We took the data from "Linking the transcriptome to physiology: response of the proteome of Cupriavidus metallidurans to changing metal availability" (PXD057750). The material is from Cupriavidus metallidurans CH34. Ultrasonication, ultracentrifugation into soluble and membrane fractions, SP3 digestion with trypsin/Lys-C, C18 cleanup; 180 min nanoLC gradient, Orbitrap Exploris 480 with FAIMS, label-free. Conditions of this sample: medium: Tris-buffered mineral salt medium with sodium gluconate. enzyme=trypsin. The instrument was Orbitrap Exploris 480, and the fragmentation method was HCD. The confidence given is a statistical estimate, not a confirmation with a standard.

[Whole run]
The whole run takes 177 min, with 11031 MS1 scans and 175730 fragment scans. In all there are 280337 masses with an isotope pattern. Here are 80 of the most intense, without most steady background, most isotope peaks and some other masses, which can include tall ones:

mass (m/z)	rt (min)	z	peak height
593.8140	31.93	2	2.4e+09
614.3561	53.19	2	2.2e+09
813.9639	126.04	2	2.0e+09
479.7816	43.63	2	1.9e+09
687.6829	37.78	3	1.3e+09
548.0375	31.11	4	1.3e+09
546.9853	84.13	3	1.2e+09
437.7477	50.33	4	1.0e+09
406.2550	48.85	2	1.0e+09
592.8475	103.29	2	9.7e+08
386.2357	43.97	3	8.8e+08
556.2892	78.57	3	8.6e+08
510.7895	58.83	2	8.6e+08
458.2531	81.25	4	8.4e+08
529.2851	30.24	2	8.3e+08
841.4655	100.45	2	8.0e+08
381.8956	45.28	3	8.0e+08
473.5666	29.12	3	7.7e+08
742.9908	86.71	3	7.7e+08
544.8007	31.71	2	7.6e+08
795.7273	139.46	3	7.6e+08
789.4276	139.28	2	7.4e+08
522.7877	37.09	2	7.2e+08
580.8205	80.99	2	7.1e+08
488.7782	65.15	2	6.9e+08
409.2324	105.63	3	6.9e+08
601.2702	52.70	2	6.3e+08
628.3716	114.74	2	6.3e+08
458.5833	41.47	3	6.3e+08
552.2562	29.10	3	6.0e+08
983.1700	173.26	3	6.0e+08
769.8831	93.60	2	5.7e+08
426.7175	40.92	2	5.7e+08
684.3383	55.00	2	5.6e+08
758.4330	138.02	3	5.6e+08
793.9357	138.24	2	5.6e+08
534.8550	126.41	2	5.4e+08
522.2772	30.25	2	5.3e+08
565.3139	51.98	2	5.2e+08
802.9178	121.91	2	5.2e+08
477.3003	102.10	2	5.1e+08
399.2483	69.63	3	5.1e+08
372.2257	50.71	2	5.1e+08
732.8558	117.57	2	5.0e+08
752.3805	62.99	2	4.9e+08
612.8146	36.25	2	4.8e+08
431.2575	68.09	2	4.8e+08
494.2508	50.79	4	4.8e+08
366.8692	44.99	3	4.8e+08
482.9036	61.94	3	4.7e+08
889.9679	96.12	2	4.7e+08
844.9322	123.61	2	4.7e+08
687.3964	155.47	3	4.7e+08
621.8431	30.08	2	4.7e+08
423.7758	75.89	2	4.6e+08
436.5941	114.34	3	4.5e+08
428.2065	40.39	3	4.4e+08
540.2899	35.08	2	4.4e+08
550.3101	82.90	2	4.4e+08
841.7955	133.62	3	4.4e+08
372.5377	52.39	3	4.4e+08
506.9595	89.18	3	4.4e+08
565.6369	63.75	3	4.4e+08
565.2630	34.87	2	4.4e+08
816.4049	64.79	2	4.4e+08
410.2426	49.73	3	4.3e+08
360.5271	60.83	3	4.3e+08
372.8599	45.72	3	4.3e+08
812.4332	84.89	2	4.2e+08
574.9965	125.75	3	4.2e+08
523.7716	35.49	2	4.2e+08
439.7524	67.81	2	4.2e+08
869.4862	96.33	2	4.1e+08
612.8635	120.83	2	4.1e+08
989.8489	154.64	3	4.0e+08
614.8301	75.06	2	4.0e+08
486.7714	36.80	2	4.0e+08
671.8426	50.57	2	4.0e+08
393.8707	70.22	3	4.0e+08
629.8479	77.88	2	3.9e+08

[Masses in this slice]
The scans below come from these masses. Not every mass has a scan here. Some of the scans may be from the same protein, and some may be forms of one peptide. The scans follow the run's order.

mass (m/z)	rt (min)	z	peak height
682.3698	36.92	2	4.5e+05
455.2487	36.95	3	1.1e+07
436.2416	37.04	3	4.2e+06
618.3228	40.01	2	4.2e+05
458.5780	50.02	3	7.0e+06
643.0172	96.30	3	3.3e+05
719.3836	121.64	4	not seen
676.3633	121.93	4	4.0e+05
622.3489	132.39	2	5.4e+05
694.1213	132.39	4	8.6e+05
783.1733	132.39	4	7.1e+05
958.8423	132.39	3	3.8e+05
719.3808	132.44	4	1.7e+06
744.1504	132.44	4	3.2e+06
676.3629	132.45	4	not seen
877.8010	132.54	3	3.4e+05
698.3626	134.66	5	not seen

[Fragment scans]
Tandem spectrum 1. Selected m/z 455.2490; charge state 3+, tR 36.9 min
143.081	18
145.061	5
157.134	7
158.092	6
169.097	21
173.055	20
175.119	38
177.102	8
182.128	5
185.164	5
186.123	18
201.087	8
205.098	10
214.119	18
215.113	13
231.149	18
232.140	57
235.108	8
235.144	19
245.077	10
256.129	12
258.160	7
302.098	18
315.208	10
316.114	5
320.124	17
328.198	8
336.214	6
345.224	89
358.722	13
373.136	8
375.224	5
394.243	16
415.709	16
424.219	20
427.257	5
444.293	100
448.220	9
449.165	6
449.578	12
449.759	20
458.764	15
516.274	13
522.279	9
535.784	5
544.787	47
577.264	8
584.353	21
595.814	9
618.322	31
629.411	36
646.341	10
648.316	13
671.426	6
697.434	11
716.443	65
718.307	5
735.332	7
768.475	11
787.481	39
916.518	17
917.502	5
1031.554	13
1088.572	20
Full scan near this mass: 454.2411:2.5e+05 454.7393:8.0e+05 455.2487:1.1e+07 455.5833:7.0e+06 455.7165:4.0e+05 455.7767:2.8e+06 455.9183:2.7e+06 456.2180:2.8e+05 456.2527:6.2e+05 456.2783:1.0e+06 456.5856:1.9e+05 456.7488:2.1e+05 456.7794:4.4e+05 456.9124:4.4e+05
Best match: KFGDEASK(cam)VIGR
ID confidence: 90%
Runners-up: n/a
Ion assignments: y1 (175.119) | y2 (232.140) | y3 (345.224) | y4 (444.293) | y5 (629.411) | y5(2+) (315.208) | y6 (716.443) | y6(2+) (358.722) | y7 (787.481) | y7(2+) (394.243) | y8 (916.518) | y8(2+) (458.764) | y9 (1031.554) | y9(2+) (516.274) | y10 (1088.572) | y10(2+) (544.787) | y11(2+) (618.322) | b4 (448.220) | b5 (577.264) | b7 (735.332) | y1-17 (158.092) | y2-17 (215.113) | y3-17 (328.198) | y8-18(2+) (449.759) | y10-18(2+) (535.784) | b2-18 (258.160) | b7-17 (718.307) | precursor-17(3+) (449.578) | internal GD-28 (145.061) | internal GD (173.055) | internal FG-28 (177.102) | internal EA (201.087) | internal FG (205.098) | internal DE (245.077) | internal GDE (302.098) | internal DEA (316.114) | internal FGD (320.124) | internal GDEA (373.136) | internal FGDE (449.165)

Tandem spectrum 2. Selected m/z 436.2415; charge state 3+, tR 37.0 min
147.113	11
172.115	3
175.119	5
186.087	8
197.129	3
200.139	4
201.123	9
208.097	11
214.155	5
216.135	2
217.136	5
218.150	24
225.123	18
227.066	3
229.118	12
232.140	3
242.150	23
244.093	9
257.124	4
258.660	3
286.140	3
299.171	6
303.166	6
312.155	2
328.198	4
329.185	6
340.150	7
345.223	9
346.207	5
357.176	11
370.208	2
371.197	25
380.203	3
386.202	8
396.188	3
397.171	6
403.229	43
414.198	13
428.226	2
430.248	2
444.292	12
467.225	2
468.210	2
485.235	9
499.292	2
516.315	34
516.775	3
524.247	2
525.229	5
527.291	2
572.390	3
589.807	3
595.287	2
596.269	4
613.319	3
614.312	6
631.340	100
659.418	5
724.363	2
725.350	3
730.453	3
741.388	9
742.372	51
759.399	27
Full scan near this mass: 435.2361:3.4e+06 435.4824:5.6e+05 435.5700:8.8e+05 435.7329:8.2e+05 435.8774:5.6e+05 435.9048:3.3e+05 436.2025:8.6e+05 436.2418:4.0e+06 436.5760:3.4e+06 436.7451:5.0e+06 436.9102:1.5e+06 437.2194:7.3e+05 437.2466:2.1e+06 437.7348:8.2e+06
Relative to scan 1, this peptide measures about 57.02 Da lighter. Recurring here: scan 1's y1, y2, y3 and y4. Shifted by that mass, divided by the ion's charge: that scan's y5 to 572.390, y6 to 659.418, y7 to 730.453, y8(2+) to 430.248, y11(2+) to 589.807.
Best match: KFGDEASKVIGR
ID confidence: 90%
Runners-up: n/a
Ion assignments: y1 (175.119) | y2 (232.140) | y3 (345.223) | y4 (444.292) | y5 (572.390) | y6 (659.418) | y7 (730.453) | y8(2+) (430.248) | y11(2+) (589.807) | y3-17 (328.198)

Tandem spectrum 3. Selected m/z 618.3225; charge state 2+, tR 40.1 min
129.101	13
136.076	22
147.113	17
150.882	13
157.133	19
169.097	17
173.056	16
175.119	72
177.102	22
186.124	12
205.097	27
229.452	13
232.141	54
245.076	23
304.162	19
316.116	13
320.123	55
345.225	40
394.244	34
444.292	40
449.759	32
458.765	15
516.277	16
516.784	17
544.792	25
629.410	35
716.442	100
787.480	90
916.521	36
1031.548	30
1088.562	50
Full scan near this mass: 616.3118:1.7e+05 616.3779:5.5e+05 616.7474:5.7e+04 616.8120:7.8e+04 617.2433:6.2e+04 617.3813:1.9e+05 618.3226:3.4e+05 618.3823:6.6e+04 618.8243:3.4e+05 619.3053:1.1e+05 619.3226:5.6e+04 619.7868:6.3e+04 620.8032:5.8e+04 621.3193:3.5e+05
Compared with scan 2, this peptide measures about 71.07 Da lighter. Shared peaks include that scan's y1, y2, y3 and y4.
Best match: FGDEASK(cam)VIGR
ID confidence: 90%
Runners-up: n/a
Ion assignments: y1 (175.119) | y2 (232.141) | y3 (345.225) | y4 (444.292) | y5 (629.410) | y6 (716.442) | y7 (787.480) | y7(2+) (394.244) | y8 (916.521) | y8(2+) (458.765) | y9 (1031.548) | y9(2+) (516.277) | y10 (1088.562) | y10(2+) (544.792) | b2 (205.097) | b3 (320.123) | y8-18(2+) (449.759) | a2 (177.102) | internal GD (173.056) | internal DE (245.076) | internal DEA (316.116) | y9(2+) M+1 (516.784)

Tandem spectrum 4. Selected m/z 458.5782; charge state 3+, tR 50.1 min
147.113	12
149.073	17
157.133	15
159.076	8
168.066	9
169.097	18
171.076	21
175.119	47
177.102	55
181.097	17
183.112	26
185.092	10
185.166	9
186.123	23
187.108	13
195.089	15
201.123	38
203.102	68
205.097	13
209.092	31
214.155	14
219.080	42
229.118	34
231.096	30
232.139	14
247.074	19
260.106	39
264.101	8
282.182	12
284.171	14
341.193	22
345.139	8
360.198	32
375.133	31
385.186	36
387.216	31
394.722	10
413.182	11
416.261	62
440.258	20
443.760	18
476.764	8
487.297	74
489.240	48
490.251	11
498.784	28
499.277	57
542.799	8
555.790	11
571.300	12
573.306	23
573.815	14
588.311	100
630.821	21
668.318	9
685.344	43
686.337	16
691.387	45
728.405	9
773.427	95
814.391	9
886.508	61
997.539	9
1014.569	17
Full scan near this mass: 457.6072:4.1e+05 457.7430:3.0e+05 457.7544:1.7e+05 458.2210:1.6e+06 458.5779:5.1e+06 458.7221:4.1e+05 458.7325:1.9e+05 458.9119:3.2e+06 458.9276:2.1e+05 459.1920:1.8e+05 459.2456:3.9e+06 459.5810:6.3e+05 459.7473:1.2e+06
Best match: LDMQIK(cam)VEQGR
ID confidence: 90%
Runners-up: n/a
Ion assignments: y1 (175.119) | y2 (232.139) | y3 (360.198) | y4 (489.240) | y5 (588.311) | y6 (773.427) | y6(2+) (387.216) | y7 (886.508) | y7(2+) (443.760) | y8 (1014.569) | y9(2+) (573.306) | y10(2+) (630.821) | b2 (229.118) | y8-17 (997.539) | y8-18(2+) (498.784) | y8-17(2+) (499.277) | a2 (201.123) | internal DMQ (375.133)

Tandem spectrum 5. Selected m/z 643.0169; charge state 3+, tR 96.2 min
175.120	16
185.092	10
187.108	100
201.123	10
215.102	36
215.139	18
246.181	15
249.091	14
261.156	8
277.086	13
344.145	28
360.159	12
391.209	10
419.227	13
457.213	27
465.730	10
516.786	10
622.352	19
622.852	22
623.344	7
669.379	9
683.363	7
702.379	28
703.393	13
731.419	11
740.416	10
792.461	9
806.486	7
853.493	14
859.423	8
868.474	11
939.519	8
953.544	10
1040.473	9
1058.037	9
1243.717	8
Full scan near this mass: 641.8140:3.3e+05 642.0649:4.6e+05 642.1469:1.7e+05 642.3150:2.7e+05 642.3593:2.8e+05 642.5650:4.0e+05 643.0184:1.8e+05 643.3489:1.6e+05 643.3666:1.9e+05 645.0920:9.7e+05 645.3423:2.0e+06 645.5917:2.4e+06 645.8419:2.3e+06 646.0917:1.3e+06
Best match: DVEIINPGHVIAHLSAGGK
ID confidence: 90%
Runners-up: n/a
Ion assignments: y3 (261.156) | y5 (419.227) | y7 (669.379) | y8 (740.416) | y9 (853.493) | y13(2+) (622.352) | y16(2+) (792.461) | b2 (215.102) | b3 (344.145) | a2 (187.108) | internal LS (201.123) | internal PGHV (391.209) | y13(2+) M+1 (622.852)

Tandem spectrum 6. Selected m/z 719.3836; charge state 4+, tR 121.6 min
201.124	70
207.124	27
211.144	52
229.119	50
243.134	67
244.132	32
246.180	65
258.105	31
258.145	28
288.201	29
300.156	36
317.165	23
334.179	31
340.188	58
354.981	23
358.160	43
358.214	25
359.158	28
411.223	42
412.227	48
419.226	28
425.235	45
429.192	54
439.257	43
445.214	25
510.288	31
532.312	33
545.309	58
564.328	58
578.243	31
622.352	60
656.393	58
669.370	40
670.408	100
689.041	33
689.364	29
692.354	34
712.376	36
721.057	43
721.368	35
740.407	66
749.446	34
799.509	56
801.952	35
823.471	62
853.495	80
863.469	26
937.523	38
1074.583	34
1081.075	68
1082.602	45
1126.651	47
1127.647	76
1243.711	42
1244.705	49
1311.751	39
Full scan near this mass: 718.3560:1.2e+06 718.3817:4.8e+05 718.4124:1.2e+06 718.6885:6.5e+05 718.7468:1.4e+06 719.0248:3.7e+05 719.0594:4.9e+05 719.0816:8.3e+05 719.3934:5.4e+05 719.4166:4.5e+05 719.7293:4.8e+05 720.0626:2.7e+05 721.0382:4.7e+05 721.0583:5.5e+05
Relative to scan 5, this peptide measures about 947.48 Da heavier. The peaks in common include that scan's y5, y7, y8, y9 and y13(2+).
Best match: TAADIELPHDVEIINPGHVIAHLSAGGK
ID confidence: 90%
Runners-up: n/a
Ion assignments: y5 (419.226) | y6 (532.312) | y7 (669.370) | y8 (740.407) | y9 (853.495) | y11(2+) (545.309) | y13 (1243.711) | y13(2+) (622.352) | y21(2+) (1081.075) | y21(3+) (721.057) | b3 (244.132) | b4 (359.158) | b20(3+) (712.376) | y6-17(2+) (258.145) | internal ADI (300.156) | internal ELP (340.188) | internal DIE (358.160) | y13 M+1 (1244.705)

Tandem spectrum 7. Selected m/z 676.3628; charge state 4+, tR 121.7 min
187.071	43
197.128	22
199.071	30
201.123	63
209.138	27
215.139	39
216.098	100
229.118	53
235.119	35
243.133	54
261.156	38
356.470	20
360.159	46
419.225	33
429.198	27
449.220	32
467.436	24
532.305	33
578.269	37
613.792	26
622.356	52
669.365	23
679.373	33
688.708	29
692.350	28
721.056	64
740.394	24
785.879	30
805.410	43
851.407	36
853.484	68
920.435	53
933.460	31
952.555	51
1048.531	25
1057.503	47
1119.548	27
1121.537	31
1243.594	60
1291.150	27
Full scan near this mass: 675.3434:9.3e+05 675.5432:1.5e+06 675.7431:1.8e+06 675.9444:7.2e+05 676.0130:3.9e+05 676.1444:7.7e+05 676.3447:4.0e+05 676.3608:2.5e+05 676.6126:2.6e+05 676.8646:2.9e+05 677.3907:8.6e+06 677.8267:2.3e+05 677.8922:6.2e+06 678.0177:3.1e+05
Compared with scan 6, the neutral mass is about 172.08 Da lighter. Shared peaks include scan 6's y5, y6, y7, y8, y9, y13(2+) and y21(3+). Moved by the same mass: scan 6's b4 to 187.071 (b2 here).
Best match: ADIELPHDVEIINPGHVIAHLSAGGK
ID confidence: 99%
Runners-up: n/a
Ion assignments: y3 (261.156) | y5 (419.225) | y6 (532.305) | y7 (669.365) | y8 (740.394) | y9 (853.484) | y10 (952.555) | y13(2+) (622.356) | y14(2+) (679.373) | y20(3+) (688.708) | y21(3+) (721.056) | b2 (187.071) | b4 (429.198) | b10 (1119.548) | internal SAG (216.098)

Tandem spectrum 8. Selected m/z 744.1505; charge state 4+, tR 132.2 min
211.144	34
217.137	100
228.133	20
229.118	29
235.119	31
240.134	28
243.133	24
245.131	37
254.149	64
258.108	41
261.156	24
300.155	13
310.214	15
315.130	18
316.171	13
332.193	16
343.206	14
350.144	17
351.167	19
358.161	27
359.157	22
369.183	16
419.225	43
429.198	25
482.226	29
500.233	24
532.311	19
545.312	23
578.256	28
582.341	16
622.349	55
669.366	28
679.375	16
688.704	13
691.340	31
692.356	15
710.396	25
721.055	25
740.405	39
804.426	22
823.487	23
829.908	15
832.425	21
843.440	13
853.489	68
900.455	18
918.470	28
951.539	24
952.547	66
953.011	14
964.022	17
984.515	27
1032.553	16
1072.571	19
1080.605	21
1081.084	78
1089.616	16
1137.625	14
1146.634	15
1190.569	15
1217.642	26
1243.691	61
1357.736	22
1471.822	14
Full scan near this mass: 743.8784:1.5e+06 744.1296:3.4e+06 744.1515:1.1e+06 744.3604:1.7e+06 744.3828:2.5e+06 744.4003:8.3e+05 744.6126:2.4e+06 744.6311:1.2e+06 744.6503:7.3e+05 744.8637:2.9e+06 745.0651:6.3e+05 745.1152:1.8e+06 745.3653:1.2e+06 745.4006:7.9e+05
Against scan 6, the neutral mass is about 99.07 Da heavier. The peaks in common include that scan's y7, y8, y9, y11(2+), y13, y13(2+), y21(2+) and y21(3+).
Best match: VTAADIELPHDVEIINPGHVIAHLSAGGK
ID confidence: 99%
Runners-up: n/a
Ion assignments: y3 (261.156) | y4 (332.193) | y5 (419.225) | y6 (532.311) | y7 (669.366) | y8 (740.405) | y9 (853.489) | y11 (1089.616) | y11(2+) (545.312) | y12 (1146.634) | y13 (1243.691) | y13(2+) (622.349) | y14 (1357.736) | y14(2+) (679.375) | y19(2+) (964.022) | y20(2+) (1032.553) | y20(3+) (688.704) | y21(2+) (1081.084) | y21(3+) (721.055) | y22(2+) (1137.625) | b3-18 (254.149) | internal LP (211.144) | internal IN (228.133) | internal DI (229.118) | internal PH (235.119) | internal IE (243.133) | internal AAD (258.108) | internal ADI (300.155) | internal PHD (350.144) | internal DIE (358.161) | internal TAAD (359.157) | internal ADIE (429.198) | internal PHDVE (578.256) | internal PHDVEI (691.340)

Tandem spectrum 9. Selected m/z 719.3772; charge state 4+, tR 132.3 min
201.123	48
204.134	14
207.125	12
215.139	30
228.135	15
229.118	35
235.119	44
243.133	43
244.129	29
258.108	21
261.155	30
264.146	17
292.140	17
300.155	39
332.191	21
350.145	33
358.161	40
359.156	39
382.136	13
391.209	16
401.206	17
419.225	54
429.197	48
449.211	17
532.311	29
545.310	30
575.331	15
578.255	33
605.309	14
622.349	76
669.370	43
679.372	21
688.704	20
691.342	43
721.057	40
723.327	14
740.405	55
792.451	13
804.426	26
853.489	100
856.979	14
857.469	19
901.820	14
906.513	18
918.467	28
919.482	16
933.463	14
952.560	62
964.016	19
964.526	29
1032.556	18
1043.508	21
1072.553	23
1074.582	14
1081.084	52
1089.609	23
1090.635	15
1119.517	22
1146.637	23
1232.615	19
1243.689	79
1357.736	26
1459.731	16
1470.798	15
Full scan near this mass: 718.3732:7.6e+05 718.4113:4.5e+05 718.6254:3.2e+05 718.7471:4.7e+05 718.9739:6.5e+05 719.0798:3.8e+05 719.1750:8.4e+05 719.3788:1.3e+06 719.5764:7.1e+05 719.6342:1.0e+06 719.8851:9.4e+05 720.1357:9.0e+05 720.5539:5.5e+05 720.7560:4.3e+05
The same precursor as scan 6, but 11 min later. The peaks in common include that scan's y7, y8, y9, y11(2+), y13, y13(2+), y21(2+) and y21(3+).
Best match: TAADIELPHDVEIINPGHVIAHLSAGGK
ID confidence: 90%
Runners-up: n/a
Ion assignments: y2 (204.134) | y3 (261.155) | y4 (332.191) | y5 (419.225) | y6 (532.311) | y7 (669.370) | y8 (740.405) | y9 (853.489) | y10 (952.560) | y11 (1089.609) | y11(2+) (545.310) | y12 (1146.637) | y13 (1243.689) | y13(2+) (622.349) | y14 (1357.736) | y14(2+) (679.372) | y15 (1470.798) | y16(2+) (792.451) | y17(2+) (856.979) | y18(2+) (906.513) | y19(2+) (964.016) | y20(2+) (1032.556) | y20(3+) (688.704) | y21(2+) (1081.084) | y21(3+) (721.057) | b3 (244.129) | b4 (359.156) | y21-17(2+) (1072.553) | internal LS (201.123) | internal PH-28 (207.125) | internal IE-28 (215.139) | internal IN (228.135) | internal DI (229.118) | internal PH (235.119) | internal IE (243.133) | internal AAD (258.108) | internal PGH (292.140) | internal ADI (300.155) | internal PHD (350.145) | internal DIE (358.161) | internal PGHV (391.209) | internal ADIE (429.197) | internal PHDV (449.211) | internal PGHVIA (575.331) | internal PHDVE (578.255) | internal PHDVEI (691.342) | y19(2+) M+1 (964.526)

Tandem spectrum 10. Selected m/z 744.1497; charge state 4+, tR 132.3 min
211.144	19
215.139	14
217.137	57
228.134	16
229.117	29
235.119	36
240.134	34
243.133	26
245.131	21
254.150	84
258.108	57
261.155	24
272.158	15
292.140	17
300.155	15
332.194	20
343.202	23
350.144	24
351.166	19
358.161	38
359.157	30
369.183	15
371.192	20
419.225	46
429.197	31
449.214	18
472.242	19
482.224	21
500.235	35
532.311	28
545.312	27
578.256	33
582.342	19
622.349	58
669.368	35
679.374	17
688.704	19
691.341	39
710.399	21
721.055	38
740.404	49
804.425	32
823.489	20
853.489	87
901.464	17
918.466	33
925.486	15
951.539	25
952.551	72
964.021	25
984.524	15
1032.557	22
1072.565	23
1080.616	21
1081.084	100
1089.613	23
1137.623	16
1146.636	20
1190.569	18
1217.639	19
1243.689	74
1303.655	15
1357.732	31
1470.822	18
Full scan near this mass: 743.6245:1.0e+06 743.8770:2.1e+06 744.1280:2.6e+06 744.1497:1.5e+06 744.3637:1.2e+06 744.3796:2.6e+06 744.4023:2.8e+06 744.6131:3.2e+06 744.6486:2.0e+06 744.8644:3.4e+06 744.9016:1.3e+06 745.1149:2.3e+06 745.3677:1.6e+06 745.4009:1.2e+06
The same precursor as scan 8 and at about the same time. Recurring here: that scan's y14, y14(2+), y19(2+), y20(2+), y20(3+), y21(2+), y21(3+) and y22(2+).
Best match: VTAADIELPHDVEIINPGHVIAHLSAGGK
ID confidence: 99%
Runners-up: n/a
Ion assignments: y3 (261.155) | y4 (332.194) | y5 (419.225) | y6 (532.311) | y7 (669.368) | y8 (740.404) | y9 (853.489) | y10 (952.551) | y11 (1089.613) | y11(2+) (545.312) | y12 (1146.636) | y13 (1243.689) | y13(2+) (622.349) | y14 (1357.732) | y14(2+) (679.374) | y15 (1470.822) | y19(2+) (964.021) | y20(2+) (1032.557) | y20(3+) (688.704) | y21(2+) (1081.084) | y21(3+) (721.055) | y22(2+) (1137.623) | b3 (272.158) | b4 (343.202) | y21-17(2+) (1072.565) | b3-18 (254.150) | internal LP (211.144) | internal IE-28 (215.139) | internal IN (228.134) | internal DI (229.117) | internal PH (235.119) | internal IE (243.133) | internal AAD (258.108) | internal PGH (292.140) | internal ADI (300.155) | internal PHD (350.144) | internal DIE (358.161) | internal TAAD (359.157) | internal AADI (371.192) | internal ADIE (429.197) | internal PHDV (449.214) | internal PHDVE (578.256) | internal PHDVEI (691.341)

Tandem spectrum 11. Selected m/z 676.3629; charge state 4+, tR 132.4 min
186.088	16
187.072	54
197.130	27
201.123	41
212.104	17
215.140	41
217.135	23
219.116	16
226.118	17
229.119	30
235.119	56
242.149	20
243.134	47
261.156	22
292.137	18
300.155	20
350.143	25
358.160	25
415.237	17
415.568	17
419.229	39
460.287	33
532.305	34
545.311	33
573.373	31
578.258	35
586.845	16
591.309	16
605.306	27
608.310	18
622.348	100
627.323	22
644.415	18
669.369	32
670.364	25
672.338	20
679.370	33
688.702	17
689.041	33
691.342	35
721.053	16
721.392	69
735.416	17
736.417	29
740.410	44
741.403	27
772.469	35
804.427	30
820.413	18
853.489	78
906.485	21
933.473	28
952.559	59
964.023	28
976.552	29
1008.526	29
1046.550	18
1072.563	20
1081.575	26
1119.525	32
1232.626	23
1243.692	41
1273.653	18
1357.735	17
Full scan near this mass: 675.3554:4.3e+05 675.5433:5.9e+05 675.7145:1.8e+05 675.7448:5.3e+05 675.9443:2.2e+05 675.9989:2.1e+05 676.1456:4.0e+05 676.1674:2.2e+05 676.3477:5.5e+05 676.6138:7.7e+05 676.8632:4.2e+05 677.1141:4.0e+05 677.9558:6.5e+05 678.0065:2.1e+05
The same precursor as scan 7, but 11 min later. The peaks in common include that scan's y7, y8, y9, y10, y13(2+), y14(2+), y20(3+) and y21(3+).
Best match: ADIELPHDVEIINPGHVIAHLSAGGK
ID confidence: 99%
Runners-up: n/a
Ion assignments: y3 (261.156) | y5 (419.229) | y6 (532.305) | y7 (669.369) | y8 (740.410) | y9 (853.489) | y10 (952.559) | y11(2+) (545.311) | y13 (1243.692) | y13(2+) (622.348) | y13(3+) (415.237) | y14 (1357.735) | y14(2+) (679.370) | y19(2+) (964.023) | y20(3+) (688.702) | y21(3+) (721.053) | b2 (187.072) | b3 (300.155) | b10 (1119.525) | b11 (1232.626) | y14-18(2+) (670.364) | y21-17(2+) (1072.563) | b19-18(2+) (1008.526) | internal AGG (186.088) | internal LS (201.123) | internal NP (212.104) | internal IE-28 (215.140) | internal DI (229.119) | internal PH (235.119) | internal IE (243.134) | internal PHD (350.143) | internal DIE (358.160) | internal PHDVE (578.258) | internal PHDVEI (691.342) | y13(3+) M+1 (415.568) | y20(3+) M+1 (689.041)

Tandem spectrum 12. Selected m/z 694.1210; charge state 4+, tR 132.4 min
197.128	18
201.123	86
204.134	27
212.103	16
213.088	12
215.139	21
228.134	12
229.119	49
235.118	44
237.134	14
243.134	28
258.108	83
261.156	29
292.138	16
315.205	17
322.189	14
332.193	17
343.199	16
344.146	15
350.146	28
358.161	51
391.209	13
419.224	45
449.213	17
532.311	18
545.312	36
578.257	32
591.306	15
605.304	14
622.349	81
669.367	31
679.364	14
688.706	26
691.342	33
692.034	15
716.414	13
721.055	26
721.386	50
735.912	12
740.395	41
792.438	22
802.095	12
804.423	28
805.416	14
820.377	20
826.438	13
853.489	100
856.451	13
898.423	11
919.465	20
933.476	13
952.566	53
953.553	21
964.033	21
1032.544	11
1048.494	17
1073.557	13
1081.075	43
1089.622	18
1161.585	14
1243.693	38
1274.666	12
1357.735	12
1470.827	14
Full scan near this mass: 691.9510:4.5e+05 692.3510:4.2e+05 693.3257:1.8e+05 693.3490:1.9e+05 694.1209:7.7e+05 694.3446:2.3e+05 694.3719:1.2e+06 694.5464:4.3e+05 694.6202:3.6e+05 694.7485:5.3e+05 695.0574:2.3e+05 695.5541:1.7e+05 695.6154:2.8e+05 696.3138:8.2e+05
Relative to scan 11, this peptide measures about 71.03 Da heavier. Recurring here: that scan's y11(2+), y13, y13(2+), y14, y14(2+), y19(2+), y20(3+) and y21(3+). Shifted by that mass: scan 11's b2 to 258.108 (b3 here).
Best match: AADIELPHDVEIINPGHVIAHLSAGGK
ID confidence: 99%
Runners-up: n/a
Ion assignments: y2 (204.134) | y3 (261.156) | y4 (332.193) | y5 (419.224) | y6 (532.311) | y7 (669.367) | y8 (740.395) | y9 (853.489) | y10 (952.566) | y11 (1089.622) | y11(2+) (545.312) | y13 (1243.693) | y13(2+) (622.349) | y14 (1357.735) | y14(2+) (679.364) | y15 (1470.827) | y15(2+) (735.912) | y19(2+) (964.033) | y20(2+) (1032.544) | y20(3+) (688.706) | y21(2+) (1081.075) | y21(3+) (721.055) | b3 (258.108) | b15-18(2+) (805.416) | internal LS (201.123) | internal NP (212.103) | internal IE-28 (215.139) | internal IN (228.134) | internal DI (229.119) | internal PH (235.118) | internal HV (237.134) | internal IE (243.134) | internal PGH (292.138) | internal IAH (322.189) | internal DVE (344.146) | internal PHD (350.146) | internal DIE (358.161) | internal PGHV (391.209) | internal PHDV (449.213) | internal PHDVE (578.257) | internal PHDVEI (691.342) | y21(3+) M+1 (721.386)

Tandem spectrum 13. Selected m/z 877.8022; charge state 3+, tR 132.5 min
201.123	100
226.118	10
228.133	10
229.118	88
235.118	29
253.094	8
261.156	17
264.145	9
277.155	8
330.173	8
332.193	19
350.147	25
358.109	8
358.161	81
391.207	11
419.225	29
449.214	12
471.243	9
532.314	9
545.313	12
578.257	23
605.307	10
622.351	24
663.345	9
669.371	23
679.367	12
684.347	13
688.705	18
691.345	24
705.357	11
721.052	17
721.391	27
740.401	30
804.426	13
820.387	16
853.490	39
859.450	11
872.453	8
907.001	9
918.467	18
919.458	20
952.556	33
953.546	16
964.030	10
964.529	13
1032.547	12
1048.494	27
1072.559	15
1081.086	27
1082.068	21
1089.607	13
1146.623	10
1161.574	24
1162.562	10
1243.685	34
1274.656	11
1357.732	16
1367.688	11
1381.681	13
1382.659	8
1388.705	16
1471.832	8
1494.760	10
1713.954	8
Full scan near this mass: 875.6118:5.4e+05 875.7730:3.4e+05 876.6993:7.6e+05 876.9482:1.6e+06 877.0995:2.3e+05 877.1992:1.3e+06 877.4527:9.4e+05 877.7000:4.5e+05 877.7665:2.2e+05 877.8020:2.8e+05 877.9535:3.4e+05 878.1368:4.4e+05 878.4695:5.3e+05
Against scan 7, the neutral mass is about 71.04 Da lighter. Shared peaks include scan 7's y5, y6, y7, y8, y9, y10, y13(2+) and y14(2+). Moved by the same mass: that scan's b4 to 358.161 (b3 here), b10 to 1048.494 (b9 here).
Best match: DIELPHDVEIINPGHVIAHLSAGGK
ID confidence: 99%
Runners-up: n/a
Ion assignments: y3 (261.156) | y4 (332.193) | y5 (419.225) | y6 (532.314) | y7 (669.371) | y8 (740.401) | y9 (853.490) | y10 (952.556) | y11 (1089.607) | y11(2+) (545.313) | y12 (1146.623) | y13 (1243.685) | y13(2+) (622.351) | y14 (1357.732) | y14(2+) (679.367) | y19(2+) (964.030) | y20(2+) (1032.547) | y21(2+) (1081.086) | b2 (229.118) | b3 (358.161) | b4 (471.243) | b6 (705.357) | b7 (820.387) | b8 (919.458) | b9 (1048.494) | b10 (1161.574) | b11 (1274.656) | b12 (1388.705) | y21-17(2+) (1072.559) | a2 (201.123) | internal IN (228.133) | internal PH (235.118) | internal HD (253.094) | internal PHD (350.147) | internal PGHV (391.207) | internal PHDV (449.214) | internal PHDVE (578.257) | internal PHDVEI (691.345) | y19(2+) M+1 (964.529)

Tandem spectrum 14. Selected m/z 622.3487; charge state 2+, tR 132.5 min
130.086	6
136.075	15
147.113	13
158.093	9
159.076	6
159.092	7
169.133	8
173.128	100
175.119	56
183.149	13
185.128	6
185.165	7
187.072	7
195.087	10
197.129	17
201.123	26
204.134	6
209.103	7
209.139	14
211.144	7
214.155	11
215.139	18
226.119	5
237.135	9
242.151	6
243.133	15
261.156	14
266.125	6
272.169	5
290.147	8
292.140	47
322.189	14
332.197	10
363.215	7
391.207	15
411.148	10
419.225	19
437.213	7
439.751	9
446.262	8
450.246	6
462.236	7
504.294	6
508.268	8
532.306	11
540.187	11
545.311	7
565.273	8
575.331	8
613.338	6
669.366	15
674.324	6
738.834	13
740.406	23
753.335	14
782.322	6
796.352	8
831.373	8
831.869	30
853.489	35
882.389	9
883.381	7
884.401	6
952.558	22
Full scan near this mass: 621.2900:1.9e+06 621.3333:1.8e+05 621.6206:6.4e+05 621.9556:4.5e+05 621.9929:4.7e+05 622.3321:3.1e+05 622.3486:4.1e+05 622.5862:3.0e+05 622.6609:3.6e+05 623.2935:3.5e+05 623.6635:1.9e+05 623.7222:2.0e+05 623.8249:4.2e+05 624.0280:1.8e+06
Relative to scan 5, the neutral mass is about 683.35 Da lighter. Recurring here: scan 5's y3, y5, y7, y8 and y9.
Best match: PGHVIAHLSAGGK
ID confidence: 99%
Runners-up: n/a
Ion assignments: y1 (147.113) | y2 (204.134) | y3 (261.156) | y4 (332.197) | y5 (419.225) | y6 (532.306) | y7 (669.366) | y8 (740.406) | y9 (853.489) | y10 (952.558) | y11(2+) (545.311) | b3 (292.140) | b4 (391.207) | b5 (504.294) | b6 (575.331) | y1-17 (130.086) | a4 (363.215) | precursor-18(2+) (613.338) | internal IAH (322.189)

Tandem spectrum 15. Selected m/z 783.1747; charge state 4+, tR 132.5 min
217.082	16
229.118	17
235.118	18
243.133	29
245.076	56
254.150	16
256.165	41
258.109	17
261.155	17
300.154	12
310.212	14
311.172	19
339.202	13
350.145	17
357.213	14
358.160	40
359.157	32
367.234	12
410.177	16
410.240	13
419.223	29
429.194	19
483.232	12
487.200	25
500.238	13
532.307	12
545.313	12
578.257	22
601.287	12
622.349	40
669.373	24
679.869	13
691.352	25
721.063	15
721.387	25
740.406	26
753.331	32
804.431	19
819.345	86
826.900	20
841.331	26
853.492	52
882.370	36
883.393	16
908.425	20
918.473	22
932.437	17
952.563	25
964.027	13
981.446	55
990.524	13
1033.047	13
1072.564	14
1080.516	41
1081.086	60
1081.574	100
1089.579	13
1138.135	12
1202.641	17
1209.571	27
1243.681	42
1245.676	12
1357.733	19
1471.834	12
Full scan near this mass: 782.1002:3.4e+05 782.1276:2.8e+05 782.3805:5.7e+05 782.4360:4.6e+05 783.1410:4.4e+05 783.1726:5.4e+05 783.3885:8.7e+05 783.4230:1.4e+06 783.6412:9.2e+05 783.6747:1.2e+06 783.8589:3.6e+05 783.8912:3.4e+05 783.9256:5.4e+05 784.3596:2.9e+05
Against scan 8, this peptide measures about 156.10 Da heavier. The peaks in common include that scan's y9, y11(2+), y13, y13(2+), y14, y19(2+), y21(2+) and y21(3+).
Best match: GVVTAADIELPHDVEIINPGHVIAHLSAGGK
ID confidence: 90%
Runners-up: n/a
Ion assignments: y3 (261.155) | y5 (419.223) | y6 (532.307) | y7 (669.373) | y8 (740.406) | y9 (853.492) | y10 (952.563) | y11(2+) (545.313) | y13 (1243.681) | y13(2+) (622.349) | y14 (1357.733) | y19(2+) (964.027) | y21(2+) (1081.086) | y21(3+) (721.063) | b3 (256.165) | b4 (357.213) | b21(2+) (1089.579) | y21-17(2+) (1072.564) | b4-18 (339.202) | b5-18 (410.240) | internal AAD (258.109) | internal ADI (300.154) | internal PHD (350.145) | internal DIE (358.160) | internal TAAD (359.157) | internal PHDVE (578.257)

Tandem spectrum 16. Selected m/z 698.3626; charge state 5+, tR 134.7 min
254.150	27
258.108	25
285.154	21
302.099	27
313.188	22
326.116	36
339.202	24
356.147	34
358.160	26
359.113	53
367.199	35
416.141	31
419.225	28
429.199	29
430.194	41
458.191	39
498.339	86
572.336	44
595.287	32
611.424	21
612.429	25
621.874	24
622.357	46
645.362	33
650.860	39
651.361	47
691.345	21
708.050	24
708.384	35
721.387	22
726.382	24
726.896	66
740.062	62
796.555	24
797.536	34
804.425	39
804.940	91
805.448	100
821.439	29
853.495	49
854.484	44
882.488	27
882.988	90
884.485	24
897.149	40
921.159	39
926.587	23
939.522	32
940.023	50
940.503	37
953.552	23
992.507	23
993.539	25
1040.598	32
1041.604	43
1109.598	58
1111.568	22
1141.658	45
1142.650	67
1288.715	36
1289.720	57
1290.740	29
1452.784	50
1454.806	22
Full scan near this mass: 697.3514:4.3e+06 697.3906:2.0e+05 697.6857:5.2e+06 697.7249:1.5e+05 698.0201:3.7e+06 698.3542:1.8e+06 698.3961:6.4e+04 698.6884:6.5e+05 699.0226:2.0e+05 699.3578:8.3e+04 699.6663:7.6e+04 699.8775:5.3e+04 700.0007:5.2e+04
Best match: unassigned

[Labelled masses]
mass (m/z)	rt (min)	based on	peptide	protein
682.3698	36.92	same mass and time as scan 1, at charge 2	KFGDEASK(cam)VIGR	rpoA
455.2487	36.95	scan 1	KFGDEASK(cam)VIGR	rpoA
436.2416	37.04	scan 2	KFGDEASKVIGR	rpoA
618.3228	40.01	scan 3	FGDEASK(cam)VIGR	rpoA
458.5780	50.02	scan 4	LDMQIK(cam)VEQGR	rpoA
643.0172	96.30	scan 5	DVEIINPGHVIAHLSAGGK	rpoA
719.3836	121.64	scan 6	TAADIELPHDVEIINPGHVIAHLSAGGK	rpoA
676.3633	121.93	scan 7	ADIELPHDVEIINPGHVIAHLSAGGK	rpoA
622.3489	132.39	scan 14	PGHVIAHLSAGGK	rpoA
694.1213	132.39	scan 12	AADIELPHDVEIINPGHVIAHLSAGGK	rpoA
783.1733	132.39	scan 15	GVVTAADIELPHDVEIINPGHVIAHLSAGGK	rpoA
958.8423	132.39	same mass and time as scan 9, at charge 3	TAADIELPHDVEIINPGHVIAHLSAGGK	rpoA
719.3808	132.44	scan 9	TAADIELPHDVEIINPGHVIAHLSAGGK	rpoA
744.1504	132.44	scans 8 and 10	VTAADIELPHDVEIINPGHVIAHLSAGGK	rpoA
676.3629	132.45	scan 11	ADIELPHDVEIINPGHVIAHLSAGGK	rpoA
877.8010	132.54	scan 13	DIELPHDVEIINPGHVIAHLSAGGK	rpoA
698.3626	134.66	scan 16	unknown	-

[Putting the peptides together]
- Scans 1, 2, 3, 4, 5, 6, 7, 8, 9, 10, 11, 12, 13, 14 and 15: 11 peptides of DNA-directed RNA polymerase subunit alpha (rpoA, Q1LI63). These scans cover residues 105-146 and 155-166 of its 326 residues.